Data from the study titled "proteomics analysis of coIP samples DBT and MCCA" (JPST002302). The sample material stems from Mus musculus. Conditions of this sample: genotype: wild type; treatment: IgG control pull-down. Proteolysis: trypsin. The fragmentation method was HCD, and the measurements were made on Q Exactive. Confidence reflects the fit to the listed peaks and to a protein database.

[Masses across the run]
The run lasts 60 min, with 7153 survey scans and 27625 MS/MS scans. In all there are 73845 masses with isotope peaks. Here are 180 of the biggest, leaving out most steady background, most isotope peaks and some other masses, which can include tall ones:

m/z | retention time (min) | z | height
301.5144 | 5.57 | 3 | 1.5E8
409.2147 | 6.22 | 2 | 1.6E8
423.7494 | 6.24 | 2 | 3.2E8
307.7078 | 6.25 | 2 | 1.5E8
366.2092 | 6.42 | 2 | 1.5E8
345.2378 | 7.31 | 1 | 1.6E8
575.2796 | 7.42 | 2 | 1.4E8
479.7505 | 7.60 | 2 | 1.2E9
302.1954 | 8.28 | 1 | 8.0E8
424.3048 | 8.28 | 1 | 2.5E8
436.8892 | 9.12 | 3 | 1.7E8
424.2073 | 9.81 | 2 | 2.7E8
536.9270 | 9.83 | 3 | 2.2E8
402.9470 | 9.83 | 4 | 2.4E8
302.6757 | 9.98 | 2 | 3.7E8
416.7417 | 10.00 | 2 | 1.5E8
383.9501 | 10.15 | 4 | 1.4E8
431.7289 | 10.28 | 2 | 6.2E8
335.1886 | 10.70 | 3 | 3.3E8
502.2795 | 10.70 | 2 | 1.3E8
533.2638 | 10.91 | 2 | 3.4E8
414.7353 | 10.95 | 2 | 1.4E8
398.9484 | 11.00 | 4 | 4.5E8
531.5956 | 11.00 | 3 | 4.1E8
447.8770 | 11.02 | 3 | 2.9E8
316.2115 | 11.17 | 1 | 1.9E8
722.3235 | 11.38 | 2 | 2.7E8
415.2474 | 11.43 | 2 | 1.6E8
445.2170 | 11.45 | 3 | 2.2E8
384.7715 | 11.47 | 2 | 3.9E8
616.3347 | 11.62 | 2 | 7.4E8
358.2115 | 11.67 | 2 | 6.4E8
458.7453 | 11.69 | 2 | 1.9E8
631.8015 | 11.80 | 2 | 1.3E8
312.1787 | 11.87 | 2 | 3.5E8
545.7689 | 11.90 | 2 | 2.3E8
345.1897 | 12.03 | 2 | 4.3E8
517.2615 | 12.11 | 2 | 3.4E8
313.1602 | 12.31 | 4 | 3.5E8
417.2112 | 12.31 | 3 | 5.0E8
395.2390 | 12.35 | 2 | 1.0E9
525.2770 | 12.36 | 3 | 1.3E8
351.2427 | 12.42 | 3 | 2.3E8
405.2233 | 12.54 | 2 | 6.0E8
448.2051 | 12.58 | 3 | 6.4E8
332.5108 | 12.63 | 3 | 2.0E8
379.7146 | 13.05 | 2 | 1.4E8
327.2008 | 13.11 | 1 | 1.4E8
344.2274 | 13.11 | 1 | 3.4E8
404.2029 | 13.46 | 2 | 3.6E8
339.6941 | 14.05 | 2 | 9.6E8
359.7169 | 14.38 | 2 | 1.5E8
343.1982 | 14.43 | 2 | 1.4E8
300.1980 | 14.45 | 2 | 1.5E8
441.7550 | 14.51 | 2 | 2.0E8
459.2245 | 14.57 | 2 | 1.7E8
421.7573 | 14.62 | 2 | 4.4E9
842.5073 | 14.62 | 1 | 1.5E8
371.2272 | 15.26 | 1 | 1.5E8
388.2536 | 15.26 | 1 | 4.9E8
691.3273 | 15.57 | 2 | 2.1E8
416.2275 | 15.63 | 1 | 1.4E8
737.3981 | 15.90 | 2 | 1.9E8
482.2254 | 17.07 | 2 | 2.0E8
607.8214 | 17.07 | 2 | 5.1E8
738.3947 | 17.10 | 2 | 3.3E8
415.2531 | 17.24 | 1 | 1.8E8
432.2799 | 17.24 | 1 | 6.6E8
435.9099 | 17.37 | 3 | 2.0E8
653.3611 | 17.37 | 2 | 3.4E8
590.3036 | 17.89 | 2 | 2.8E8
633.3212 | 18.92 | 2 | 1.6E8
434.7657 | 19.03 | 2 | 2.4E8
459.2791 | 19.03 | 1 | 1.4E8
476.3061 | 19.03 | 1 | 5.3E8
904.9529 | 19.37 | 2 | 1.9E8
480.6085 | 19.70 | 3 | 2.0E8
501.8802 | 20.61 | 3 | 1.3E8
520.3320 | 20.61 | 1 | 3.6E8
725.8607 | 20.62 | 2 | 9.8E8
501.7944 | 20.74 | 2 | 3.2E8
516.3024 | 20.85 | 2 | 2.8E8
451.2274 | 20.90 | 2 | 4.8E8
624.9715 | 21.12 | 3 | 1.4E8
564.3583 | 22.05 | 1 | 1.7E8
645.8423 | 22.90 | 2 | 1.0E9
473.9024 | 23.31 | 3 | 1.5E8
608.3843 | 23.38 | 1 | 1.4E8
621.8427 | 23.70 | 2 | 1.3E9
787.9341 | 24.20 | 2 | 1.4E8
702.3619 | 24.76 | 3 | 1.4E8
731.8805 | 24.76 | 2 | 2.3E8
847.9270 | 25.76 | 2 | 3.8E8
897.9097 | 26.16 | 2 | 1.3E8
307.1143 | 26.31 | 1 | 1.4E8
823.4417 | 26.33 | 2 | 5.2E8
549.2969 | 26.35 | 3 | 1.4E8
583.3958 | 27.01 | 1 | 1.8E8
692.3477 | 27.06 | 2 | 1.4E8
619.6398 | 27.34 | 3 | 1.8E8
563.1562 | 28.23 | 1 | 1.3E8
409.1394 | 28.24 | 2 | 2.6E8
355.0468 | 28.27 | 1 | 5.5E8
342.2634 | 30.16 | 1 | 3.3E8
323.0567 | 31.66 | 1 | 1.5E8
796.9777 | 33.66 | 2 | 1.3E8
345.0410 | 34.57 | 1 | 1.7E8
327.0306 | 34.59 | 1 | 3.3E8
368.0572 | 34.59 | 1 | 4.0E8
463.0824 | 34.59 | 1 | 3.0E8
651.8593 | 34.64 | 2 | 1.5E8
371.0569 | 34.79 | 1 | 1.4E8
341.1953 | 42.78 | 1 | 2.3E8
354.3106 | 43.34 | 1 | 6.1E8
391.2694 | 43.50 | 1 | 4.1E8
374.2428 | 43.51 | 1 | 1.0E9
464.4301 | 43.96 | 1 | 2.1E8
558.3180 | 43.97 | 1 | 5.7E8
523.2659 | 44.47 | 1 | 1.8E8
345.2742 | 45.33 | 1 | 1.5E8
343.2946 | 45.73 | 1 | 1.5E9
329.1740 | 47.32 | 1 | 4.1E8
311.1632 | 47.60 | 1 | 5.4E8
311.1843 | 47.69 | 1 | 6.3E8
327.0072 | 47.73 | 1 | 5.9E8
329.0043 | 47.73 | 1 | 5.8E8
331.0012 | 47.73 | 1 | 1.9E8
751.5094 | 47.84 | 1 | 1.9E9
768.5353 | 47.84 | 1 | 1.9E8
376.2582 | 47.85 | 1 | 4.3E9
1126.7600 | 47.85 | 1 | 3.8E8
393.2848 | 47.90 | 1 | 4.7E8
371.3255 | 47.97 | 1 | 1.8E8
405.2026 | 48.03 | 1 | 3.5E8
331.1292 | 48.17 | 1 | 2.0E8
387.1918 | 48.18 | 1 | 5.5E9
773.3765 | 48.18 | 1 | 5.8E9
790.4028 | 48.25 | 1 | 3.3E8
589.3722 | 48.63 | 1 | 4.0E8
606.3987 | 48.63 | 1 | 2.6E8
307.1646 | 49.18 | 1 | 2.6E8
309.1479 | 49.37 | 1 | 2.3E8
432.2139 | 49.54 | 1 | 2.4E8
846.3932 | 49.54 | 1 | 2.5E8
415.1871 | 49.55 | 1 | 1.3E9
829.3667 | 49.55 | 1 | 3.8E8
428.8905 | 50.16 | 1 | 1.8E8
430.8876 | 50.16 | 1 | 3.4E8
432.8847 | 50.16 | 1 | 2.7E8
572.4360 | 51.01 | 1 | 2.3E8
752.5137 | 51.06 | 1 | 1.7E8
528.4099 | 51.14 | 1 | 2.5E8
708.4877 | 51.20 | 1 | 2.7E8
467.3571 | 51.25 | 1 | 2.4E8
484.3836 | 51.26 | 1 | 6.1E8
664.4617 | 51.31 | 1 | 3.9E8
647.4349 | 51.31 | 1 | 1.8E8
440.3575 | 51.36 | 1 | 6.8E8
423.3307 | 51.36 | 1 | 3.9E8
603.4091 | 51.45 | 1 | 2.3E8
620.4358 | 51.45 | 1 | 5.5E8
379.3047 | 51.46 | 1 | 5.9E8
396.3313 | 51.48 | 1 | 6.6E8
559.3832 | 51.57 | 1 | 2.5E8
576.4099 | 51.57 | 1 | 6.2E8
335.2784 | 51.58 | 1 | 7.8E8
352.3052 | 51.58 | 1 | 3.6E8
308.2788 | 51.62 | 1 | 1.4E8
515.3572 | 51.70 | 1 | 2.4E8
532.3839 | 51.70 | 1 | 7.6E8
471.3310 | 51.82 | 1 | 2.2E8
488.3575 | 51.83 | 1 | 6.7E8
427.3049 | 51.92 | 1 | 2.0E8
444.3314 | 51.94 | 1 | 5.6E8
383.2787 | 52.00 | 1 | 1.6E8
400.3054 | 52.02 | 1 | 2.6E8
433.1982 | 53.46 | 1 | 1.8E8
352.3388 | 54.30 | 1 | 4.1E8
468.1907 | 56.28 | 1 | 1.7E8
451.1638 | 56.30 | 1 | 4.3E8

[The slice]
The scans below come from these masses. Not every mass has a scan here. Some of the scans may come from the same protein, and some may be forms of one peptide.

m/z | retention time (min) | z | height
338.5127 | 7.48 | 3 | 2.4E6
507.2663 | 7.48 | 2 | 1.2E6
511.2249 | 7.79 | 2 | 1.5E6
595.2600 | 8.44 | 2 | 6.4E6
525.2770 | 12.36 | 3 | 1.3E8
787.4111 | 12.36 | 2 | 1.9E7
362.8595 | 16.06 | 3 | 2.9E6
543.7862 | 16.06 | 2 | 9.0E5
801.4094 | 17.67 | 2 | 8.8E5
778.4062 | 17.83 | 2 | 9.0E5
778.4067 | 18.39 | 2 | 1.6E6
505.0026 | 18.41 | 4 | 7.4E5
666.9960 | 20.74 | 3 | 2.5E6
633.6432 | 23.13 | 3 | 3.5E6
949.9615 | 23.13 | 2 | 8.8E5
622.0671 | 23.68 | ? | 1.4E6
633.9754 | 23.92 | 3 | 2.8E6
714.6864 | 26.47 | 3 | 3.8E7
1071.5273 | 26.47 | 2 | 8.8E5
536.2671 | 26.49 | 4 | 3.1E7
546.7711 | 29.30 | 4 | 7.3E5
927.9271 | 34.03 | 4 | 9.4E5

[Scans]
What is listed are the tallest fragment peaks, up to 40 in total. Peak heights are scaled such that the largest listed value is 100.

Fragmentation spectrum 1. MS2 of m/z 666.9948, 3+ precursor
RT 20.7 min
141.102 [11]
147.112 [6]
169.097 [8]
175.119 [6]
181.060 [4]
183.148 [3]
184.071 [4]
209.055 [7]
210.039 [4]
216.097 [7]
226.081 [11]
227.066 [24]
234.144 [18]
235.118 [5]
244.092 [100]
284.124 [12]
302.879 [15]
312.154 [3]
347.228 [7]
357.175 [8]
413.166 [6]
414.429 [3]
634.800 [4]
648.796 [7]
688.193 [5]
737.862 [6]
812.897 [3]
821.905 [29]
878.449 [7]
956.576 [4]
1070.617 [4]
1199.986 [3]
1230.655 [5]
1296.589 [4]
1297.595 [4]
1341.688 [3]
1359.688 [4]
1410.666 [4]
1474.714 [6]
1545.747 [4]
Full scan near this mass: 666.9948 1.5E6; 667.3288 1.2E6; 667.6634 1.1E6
Proposed peptide: DQLPADEC[+57.0215]NKLKEE[-18.0106]ISK 0.40 / DQLPADEC[+57.0215]NKLKE[-18.0106]EISK 0.40
Same sequence; the site is what is uncertain.
Ions assigned for the leading candidate: b2 244.092; y14++ 821.905; b2-NH3 227.066; y2 234.144; int PAD 284.124; b2-H2O 226.081; int PA-CO 141.102; b3 357.175; int PA 169.097; y3 347.228; y15++ 878.449; a2 216.097; y12++ 737.862; y12 1474.714; int PADE 413.166; y1 147.112; y10 1230.655; y13 1545.747; y8 956.576; y11 1359.688; y9 1070.617; int E[-18.0106]IS 312.154; y14-H2O++ 812.897; y11-H2O 1341.688

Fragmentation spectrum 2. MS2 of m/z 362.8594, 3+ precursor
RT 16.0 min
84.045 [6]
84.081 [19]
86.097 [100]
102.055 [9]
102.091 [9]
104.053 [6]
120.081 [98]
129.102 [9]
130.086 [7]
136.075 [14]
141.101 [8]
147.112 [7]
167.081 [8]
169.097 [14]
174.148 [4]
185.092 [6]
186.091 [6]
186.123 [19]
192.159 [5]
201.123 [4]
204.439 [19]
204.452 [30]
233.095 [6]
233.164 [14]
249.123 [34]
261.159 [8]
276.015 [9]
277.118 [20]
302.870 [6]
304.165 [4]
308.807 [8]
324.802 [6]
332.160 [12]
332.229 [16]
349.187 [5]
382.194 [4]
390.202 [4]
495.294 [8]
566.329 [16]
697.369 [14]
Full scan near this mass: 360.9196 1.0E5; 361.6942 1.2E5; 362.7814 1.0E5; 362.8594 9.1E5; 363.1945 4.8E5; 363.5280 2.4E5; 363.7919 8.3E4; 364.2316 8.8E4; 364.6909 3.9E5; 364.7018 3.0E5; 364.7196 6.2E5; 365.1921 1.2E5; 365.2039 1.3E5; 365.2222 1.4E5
Proposed peptide: LFEMAYK[+57.0215]K 0.90
Ions assigned: immonium L/I 86.097; immonium F 120.081; int FE-CO 249.123; int FE 277.118; immonium K-NH3 84.081; y2 332.229; y4 566.329; y5 697.369; a2 233.164; immonium Y 136.075; y1-H2O 129.102; immonium E 102.055; b2 261.159; y3 495.294; y1-NH3 130.086; y1 147.112; immonium M 104.053; immonium E-H2O 84.045; y5++ 349.187; b3 390.202

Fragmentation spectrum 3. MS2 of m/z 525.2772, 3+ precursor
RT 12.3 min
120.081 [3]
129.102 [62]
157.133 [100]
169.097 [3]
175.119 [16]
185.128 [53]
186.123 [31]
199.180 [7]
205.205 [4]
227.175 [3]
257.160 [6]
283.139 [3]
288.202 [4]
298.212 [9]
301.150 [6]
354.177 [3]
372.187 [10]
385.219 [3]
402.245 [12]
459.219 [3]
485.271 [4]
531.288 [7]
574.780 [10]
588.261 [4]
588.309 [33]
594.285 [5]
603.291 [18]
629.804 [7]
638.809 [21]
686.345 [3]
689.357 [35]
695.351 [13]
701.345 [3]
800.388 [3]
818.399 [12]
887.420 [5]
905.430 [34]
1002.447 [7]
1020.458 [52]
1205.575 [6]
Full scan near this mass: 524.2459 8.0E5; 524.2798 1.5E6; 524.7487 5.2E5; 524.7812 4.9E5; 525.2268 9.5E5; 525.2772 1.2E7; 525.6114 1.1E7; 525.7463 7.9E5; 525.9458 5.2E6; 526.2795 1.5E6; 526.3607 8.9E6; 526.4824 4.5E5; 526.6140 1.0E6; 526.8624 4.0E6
Proposed peptide: ALLAGKDSETGENIR 0.99
Ions assigned: a2 157.133; b2 185.128; y9 1020.458; y6 689.357; y8 905.430; y5 588.309; int GK 186.123; y12++ 638.809; y11++ 603.291; y1 175.119; y13++ 695.351; y7 818.399; y3 402.245; y10++ 574.780; int AGKD 372.187; b3 298.212; y4 531.288; y9-H2O 1002.447; int LL-CO 199.180; y12-H2O++ 629.804; y11 1205.575; int GKD 301.150; int AGK 257.160; y11-H2O++ 594.285; y8-H2O 887.420; y2 288.202; y7-H2O 800.388; y3-NH3 385.219; int LL 227.175; y13-H2O++ 686.345

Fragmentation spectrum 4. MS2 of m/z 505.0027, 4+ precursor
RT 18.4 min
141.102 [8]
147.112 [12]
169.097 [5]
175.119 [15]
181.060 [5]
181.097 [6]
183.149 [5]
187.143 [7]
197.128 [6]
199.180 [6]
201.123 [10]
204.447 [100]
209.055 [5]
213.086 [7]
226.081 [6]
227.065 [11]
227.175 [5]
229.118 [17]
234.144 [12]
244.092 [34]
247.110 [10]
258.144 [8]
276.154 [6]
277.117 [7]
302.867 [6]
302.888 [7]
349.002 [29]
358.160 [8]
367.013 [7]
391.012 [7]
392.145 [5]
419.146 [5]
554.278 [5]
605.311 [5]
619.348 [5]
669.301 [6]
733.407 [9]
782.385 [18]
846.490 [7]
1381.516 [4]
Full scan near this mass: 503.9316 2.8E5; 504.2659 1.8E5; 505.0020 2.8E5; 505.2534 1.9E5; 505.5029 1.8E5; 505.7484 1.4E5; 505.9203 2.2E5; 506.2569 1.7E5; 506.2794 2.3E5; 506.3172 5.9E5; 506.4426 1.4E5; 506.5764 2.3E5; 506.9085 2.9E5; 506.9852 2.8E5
Proposed peptide: DQLPADEC[+57.0215]NKLKEEISK 0.99
Ions assigned: b2 244.092; y13++ 782.385; y2 234.144; y1 147.112; b2-NH3 227.065; y6 733.407; y7 846.490; b2-H2O 226.081; y5 605.311; y14+++ 554.278

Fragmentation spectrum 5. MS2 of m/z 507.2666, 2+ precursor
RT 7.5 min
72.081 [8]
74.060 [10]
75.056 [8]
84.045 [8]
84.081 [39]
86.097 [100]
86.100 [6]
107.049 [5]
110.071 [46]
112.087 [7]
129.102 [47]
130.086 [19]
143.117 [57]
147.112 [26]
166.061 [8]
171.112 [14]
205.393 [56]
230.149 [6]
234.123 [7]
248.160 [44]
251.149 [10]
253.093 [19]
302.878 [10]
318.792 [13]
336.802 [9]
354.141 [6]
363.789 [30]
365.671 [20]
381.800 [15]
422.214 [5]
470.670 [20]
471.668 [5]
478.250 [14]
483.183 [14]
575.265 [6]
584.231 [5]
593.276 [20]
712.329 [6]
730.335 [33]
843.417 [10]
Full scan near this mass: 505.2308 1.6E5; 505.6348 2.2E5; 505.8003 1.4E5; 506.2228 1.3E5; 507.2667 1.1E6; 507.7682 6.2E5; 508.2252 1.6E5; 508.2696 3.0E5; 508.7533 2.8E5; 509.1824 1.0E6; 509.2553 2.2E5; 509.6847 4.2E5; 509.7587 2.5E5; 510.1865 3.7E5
Proposed peptide: GIIHDTETK 0.99
Ions assigned: immonium L/I 86.097; a2 143.117; y1-H2O 129.102; immonium H 110.071; y2 248.160; immonium K-NH3 84.081; y6 730.335; y1 147.112; y5 593.276; y6++ 365.671; int HD 253.093; y1-NH3 130.086; b2 171.112; int HDTE 483.183; y4 478.250; immonium T 74.060; int IH 251.149; y7 843.417; immonium E-H2O 84.045; y2-H2O 230.149; y5-H2O 575.265; int HDT 354.141; y6-H2O 712.329; y7++ 422.214

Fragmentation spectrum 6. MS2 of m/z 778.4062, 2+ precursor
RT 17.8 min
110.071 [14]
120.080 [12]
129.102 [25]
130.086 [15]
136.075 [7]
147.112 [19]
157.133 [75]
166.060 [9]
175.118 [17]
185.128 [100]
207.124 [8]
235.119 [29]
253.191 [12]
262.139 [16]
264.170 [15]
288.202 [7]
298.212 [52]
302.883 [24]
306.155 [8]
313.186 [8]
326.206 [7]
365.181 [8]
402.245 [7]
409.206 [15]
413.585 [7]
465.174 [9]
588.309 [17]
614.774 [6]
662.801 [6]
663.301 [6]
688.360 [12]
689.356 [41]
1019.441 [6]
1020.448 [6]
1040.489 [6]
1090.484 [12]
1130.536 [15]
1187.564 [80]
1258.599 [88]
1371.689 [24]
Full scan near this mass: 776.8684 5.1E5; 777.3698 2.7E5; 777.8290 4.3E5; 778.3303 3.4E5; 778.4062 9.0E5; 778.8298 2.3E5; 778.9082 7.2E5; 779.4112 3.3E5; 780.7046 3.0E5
Proposed peptide: ALLAGKDS[-18.0106]ETGENIR 0.15 / ALLAGKD[-18.0106]SETGENIR 0.15 / ALLAGKDSE[-18.0106]TGENIR 0.15
Same sequence; the site is what is uncertain.
Ions assigned for the leading candidate: b2 185.128; y12 1258.599; y11 1187.564; a2 157.133; b3 298.212; y6 689.356; y13 1371.689; y5 588.309; y1 175.118; y10 1130.536; y3 402.245; y2 288.202

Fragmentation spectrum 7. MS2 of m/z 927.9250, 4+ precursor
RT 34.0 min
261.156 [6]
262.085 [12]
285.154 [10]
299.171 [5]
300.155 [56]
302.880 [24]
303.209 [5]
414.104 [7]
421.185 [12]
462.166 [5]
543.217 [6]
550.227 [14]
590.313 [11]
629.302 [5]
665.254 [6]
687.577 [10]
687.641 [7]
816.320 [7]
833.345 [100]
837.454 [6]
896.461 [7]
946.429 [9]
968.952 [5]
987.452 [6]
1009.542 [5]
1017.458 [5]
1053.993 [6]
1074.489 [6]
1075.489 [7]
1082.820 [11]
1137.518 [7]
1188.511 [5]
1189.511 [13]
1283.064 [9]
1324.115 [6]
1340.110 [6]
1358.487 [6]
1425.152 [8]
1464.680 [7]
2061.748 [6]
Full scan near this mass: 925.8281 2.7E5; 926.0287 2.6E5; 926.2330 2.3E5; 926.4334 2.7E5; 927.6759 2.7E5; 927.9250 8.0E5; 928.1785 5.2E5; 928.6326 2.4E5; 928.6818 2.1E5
Proposed peptide: VEAVNM[+15.9949]AEGIIHDTETKMEEFKDQLPADEC[+57.0215]NK selected as M+1 0.60 / VEAVN[+0.9840]M[+15.9949]AEGIIHDTETKMEEFKDQLPADEC[+57.0215]NK 0.15 / VEAVNMAEGIIHDTETKM[+15.9949]EEFKDQLPADEC[+57.0215]NK selected as M+1 0.10
Ions assigned for the leading candidate: y7 833.345; b3 300.155; y4 550.227; y10 1189.511; int NM[+15.9949] 262.085; y3 421.185; int AVN 285.154; y8 946.429; y21++ 1283.064; y12 1464.680; y7-NH3 816.320; y9 13C 1075.489; y5 665.254; y9 1074.489; y2 261.156; int NM[+15.9949]AE 462.166

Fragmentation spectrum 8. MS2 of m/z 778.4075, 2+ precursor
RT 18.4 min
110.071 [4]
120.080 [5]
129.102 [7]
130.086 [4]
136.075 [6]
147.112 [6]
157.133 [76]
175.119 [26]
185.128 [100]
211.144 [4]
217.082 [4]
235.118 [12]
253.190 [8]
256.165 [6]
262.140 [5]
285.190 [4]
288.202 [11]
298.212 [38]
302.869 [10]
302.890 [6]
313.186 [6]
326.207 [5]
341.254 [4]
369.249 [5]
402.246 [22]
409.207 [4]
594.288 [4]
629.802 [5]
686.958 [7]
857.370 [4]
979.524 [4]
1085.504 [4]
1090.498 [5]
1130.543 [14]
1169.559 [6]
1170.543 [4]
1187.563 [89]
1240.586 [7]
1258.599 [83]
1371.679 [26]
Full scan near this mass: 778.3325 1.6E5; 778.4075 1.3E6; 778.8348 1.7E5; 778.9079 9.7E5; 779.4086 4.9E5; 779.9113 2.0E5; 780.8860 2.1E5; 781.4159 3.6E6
Proposed peptide: ALLAGKDS[-18.0106]ETGENIR 0.20 / ALLAGKDSET[-18.0106]GENIR 0.15 / ALLAGKDSETGE[-18.0106]NIR 0.15 / ALLAGKDSE[-18.0106]TGENIR 0.15
Same sequence; the site is what is uncertain.
Ions assigned for the leading candidate: b2 185.128; y11 1187.563; y12 1258.599; a2 157.133; b3 298.212; y1 175.119; y13 1371.679; y3 402.246; y10 1130.543; y2 288.202; y12-H2O 1240.586; y11-H2O 1169.559; y12++ 629.802; b4 369.249; a4 341.254; y11++ 594.288; y11-NH3 1170.543

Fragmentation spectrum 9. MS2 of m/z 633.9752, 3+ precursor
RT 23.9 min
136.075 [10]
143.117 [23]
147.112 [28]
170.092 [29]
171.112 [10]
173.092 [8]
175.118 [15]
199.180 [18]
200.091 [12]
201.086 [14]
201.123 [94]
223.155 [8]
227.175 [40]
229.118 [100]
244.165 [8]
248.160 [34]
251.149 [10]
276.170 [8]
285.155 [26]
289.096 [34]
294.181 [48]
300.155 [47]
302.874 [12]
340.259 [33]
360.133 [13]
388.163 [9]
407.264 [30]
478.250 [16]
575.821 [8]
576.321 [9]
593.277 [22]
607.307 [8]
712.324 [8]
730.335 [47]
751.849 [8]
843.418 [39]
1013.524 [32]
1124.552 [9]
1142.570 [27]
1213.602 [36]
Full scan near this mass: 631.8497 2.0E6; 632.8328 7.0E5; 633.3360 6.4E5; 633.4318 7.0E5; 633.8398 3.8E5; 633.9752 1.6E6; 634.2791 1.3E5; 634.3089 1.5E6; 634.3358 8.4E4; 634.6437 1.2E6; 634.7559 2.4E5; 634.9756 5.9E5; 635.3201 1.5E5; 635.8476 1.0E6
Proposed peptide: none found

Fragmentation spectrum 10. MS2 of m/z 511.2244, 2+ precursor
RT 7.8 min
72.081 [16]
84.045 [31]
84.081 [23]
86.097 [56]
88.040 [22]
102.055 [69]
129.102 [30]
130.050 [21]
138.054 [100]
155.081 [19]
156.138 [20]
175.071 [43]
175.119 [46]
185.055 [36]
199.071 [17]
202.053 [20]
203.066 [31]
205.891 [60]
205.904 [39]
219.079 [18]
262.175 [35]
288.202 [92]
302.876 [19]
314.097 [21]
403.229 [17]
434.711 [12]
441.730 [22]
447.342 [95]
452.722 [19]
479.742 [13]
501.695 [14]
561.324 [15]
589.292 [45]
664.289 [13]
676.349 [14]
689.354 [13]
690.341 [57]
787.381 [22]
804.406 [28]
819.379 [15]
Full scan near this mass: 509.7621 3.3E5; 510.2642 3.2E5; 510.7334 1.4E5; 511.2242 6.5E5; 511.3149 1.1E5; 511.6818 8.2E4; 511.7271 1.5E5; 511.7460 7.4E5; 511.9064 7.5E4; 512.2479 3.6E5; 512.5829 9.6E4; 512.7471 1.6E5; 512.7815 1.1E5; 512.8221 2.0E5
Proposed peptide: DSETGEN[+0.9840]IR 0.99
Ions assigned: y2 288.202; immonium E 102.055; y6 690.341; immonium L/I 86.097; y1 175.119; y5 589.292; a2 175.071; b2-H2O 185.055; immonium E-H2O 84.045; b2 203.066; a1 88.040; b3-H2O 314.097; y3 403.229; y7 819.379

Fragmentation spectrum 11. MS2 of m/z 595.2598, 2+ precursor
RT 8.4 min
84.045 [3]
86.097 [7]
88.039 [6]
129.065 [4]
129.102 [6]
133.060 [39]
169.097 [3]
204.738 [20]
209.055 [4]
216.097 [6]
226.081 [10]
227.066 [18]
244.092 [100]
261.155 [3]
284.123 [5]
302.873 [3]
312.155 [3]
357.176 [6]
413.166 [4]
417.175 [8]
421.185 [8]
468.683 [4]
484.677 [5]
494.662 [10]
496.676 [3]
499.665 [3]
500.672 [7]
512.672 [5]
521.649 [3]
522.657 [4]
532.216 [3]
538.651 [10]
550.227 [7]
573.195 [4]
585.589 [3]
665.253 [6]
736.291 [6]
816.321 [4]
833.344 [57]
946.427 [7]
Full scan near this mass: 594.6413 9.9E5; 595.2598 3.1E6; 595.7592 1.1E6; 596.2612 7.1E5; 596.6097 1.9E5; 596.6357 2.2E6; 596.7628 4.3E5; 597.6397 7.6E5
Proposed peptide: DQLPADEC[+57.0215]NK 0.99
Ions assigned: b2 244.092; y7 833.344; b2-NH3 227.066; b2-H2O 226.081; y7++ 417.175; y3 421.185; y8 946.427; immonium L/I 86.097; y4 550.227; a2 216.097; y1-H2O 129.102; y5 665.253; b3 357.176; y6 736.291; a1 88.039; int PAD 284.123; int PADE 413.166; int PADEC[+57.0215] 573.195; y7-NH3 816.321; y4-H2O 532.216; y2 261.155; int PA 169.097; immonium E-H2O 84.045

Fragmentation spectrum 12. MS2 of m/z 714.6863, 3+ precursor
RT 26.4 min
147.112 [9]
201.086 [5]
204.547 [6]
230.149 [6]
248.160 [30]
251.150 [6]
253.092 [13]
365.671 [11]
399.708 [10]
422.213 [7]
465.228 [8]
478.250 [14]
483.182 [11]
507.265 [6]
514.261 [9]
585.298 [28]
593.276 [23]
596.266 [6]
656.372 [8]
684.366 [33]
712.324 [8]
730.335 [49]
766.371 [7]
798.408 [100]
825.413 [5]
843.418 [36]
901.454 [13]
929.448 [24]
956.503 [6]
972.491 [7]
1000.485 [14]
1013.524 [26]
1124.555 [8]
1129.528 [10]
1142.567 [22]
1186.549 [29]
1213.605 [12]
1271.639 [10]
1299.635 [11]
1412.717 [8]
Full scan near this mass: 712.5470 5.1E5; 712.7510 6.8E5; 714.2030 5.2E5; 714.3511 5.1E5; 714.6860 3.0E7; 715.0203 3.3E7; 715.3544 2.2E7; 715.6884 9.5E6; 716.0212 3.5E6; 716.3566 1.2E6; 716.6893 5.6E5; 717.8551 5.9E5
Relative to scan 5, this peptide measures about 1128.52 Da heavier. The peaks in common include scan 5's y1, y2, y4, y5, y6, y6++, y7 and y7++. Moved by the same mass: scan 5's b2 to 1299.635 (b12 here).
Proposed peptide: ERVEAVNMAEGIIHDTETK 0.98
Ions assigned: b7 798.408; y6 730.335; y7 843.418; b6 684.366; y2 248.160; b11 1186.549; b5 585.298; y9 1013.524; b8 929.448; y5 593.276; y10 1142.567; y4 478.250; b9 1000.485; int HD 253.092; a8 901.454; y11 1213.605; b12 1299.635; int HDTE 483.182; y6++ 365.671; b10 1129.528; a12 1271.639; b7++ 399.708; b4 514.261; y1 147.112; b13 1412.717; b8++ 465.228; y6-H2O 712.324; a6 656.372; y10-H2O 1124.555; a9 972.491; y7++ 422.213; y8 956.503; y9++ 507.265; int IH 251.150; y2-H2O 230.149; y7-H2O 825.413; int EA 201.086

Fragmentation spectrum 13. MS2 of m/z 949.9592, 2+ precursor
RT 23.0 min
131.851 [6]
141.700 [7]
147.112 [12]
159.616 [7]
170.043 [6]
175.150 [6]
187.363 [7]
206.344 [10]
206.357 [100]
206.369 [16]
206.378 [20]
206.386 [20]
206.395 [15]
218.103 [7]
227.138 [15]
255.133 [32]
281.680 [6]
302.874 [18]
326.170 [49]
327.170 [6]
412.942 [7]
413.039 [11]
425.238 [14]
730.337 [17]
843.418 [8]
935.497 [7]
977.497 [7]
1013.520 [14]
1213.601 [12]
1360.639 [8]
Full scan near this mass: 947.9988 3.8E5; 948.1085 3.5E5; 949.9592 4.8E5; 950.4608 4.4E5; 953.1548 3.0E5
Relative to scan 12, the neutral mass is about 243.13 Da lighter. Shared peaks include that scan's y1, y6, y7, y9 and y11.
Proposed peptide: [+26.0157]-VEAVNM[+15.9949]AEGIIHDTETK 0.90
Ions assigned: b3 326.170; b2 255.133; y6 730.337; a2 227.138; b4 425.238; y9 1013.520; y1 147.112; y11 1213.601; y12 1360.639; y7 843.418

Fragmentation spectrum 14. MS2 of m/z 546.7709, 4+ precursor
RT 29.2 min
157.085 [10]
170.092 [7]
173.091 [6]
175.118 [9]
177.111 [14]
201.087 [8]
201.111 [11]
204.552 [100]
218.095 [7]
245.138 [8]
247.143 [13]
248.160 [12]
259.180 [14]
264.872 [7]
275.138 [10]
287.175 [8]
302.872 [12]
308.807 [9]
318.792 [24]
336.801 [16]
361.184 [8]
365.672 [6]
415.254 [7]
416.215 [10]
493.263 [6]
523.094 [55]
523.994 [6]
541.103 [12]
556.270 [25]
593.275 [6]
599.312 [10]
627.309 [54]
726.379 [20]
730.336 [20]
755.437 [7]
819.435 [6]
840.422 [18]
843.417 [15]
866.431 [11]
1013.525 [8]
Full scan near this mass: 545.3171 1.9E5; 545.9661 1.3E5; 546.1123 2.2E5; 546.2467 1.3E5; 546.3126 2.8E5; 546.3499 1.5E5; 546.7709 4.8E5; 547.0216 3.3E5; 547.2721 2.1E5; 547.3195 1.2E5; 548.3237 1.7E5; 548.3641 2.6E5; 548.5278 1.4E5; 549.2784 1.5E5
Relative to scan 12, this peptide measures about 42.02 Da heavier. The peaks in common include scan 12's y2, y5, y6, y6++, y7 and y9. Shifted by that mass: scan 12's b4 to 556.270, b5 to 627.309, b6 to 726.379, b7 to 840.422.
Proposed peptide: [+42.0106]-ERVEAVNMAEGIIHDTETK 0.80
Ions assigned: b5 627.309; b4 556.270; b6 726.379; y6 730.336; b7 840.422; y7 843.417; y2 248.160; a5 599.312; y9 1013.525; y5 593.275; y6++ 365.672

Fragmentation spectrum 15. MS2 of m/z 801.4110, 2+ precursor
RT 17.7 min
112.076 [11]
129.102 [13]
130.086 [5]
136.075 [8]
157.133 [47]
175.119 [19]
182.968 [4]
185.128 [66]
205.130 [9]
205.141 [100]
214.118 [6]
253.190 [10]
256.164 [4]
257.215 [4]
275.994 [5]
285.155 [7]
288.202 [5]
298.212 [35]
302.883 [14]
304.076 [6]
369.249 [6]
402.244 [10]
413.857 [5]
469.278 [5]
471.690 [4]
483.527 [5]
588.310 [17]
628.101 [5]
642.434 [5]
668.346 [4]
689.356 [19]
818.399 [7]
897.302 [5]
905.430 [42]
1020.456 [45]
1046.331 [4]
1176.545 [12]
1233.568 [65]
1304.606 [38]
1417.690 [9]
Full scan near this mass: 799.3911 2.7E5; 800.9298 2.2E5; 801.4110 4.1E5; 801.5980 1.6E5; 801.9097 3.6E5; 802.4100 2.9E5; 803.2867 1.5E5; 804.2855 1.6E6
Compared with scan 3, this peptide measures about 28.00 Da heavier. The peaks in common include scan 3's y1, y2, y3, y5, y6, y7, y8 and y9. Shifted by that mass: scan 3's y11 to 1233.568.
Proposed peptide: ALLAGK[+27.9949]DSETGENIR 0.90
Ions assigned: b2 185.128; y11 1233.568; a2 157.133; y9 1020.456; y8 905.430; y12 1304.606; b3 298.212; y1 175.119; y6 689.356; y5 588.310; y10 1176.545; y3 402.244; y13 1417.690; y7 818.399; int AGK[+27.9949] 285.155; int GK[+27.9949] 214.118; b4 369.249; y2 288.202

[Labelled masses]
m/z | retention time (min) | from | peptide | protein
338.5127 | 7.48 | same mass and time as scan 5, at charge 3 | GIIHDTETK | Hspa9
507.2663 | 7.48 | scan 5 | GIIHDTETK | Hspa9
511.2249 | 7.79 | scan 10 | DSETGEN[+0.9840]IR | Hspa9
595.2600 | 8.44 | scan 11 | DQLPADEC[+57.0215]NK | Hspa9
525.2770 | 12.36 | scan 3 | ALLAGKDSETGENIR | Hspa9
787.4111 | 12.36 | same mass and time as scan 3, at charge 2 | ALLAGKDSETGENIR | Hspa9
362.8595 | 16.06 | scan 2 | LFEMAYK[+57.0215]K | Hspa9
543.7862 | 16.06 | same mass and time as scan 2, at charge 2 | LFEMAYK[+57.0215]K | Hspa9
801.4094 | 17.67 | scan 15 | ALLAGK[+27.9949]DSETGENIR | Hspa9
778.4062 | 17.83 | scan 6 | ALLAGKDS[-18.0106]ETGENIR (only a guess) | Hspa9, if the peptide is right
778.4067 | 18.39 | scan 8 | ALLAGKDS[-18.0106]ETGENIR (only a guess) | Hspa9, if the peptide is right
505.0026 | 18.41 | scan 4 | DQLPADEC[+57.0215]NKLKEEISK | Hspa9
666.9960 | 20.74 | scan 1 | DQLPADEC[+57.0215]NKLKEE[-18.0106]ISK (site uncertain) | Hspa9
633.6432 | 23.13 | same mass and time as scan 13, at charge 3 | [+26.0157]-VEAVNM[+15.9949]AEGIIHDTETK | Hspa9
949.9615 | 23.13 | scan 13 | [+26.0157]-VEAVNM[+15.9949]AEGIIHDTETK | Hspa9
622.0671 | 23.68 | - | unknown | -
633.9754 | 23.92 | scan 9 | unknown | -
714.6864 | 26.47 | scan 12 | ERVEAVNMAEGIIHDTETK | Hspa9
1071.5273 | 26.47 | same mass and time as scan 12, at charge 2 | ERVEAVNMAEGIIHDTETK | Hspa9
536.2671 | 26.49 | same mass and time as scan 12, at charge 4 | ERVEAVNMAEGIIHDTETK | Hspa9
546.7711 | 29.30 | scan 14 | [+42.0106]-ERVEAVNMAEGIIHDTETK (uncertain) | Hspa9, if the peptide is right
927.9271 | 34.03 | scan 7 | VEAVNM[+15.9949]AEGIIHDTETKMEEFKDQLPADEC[+57.0215]NK selected as M+1 (modification uncertain) | Hspa9

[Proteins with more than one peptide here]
- Scans 1, 2, 3, 4, 5, 7, 10, 11, 12, 13 and 15: 9 peptides of Stress-70 protein, mitochondrial (Hspa9, P38647). These scans cover residues 577-617, 620-634 and 647-654 of its 679 residues. Scans 6, 8 and 14 may belong here too.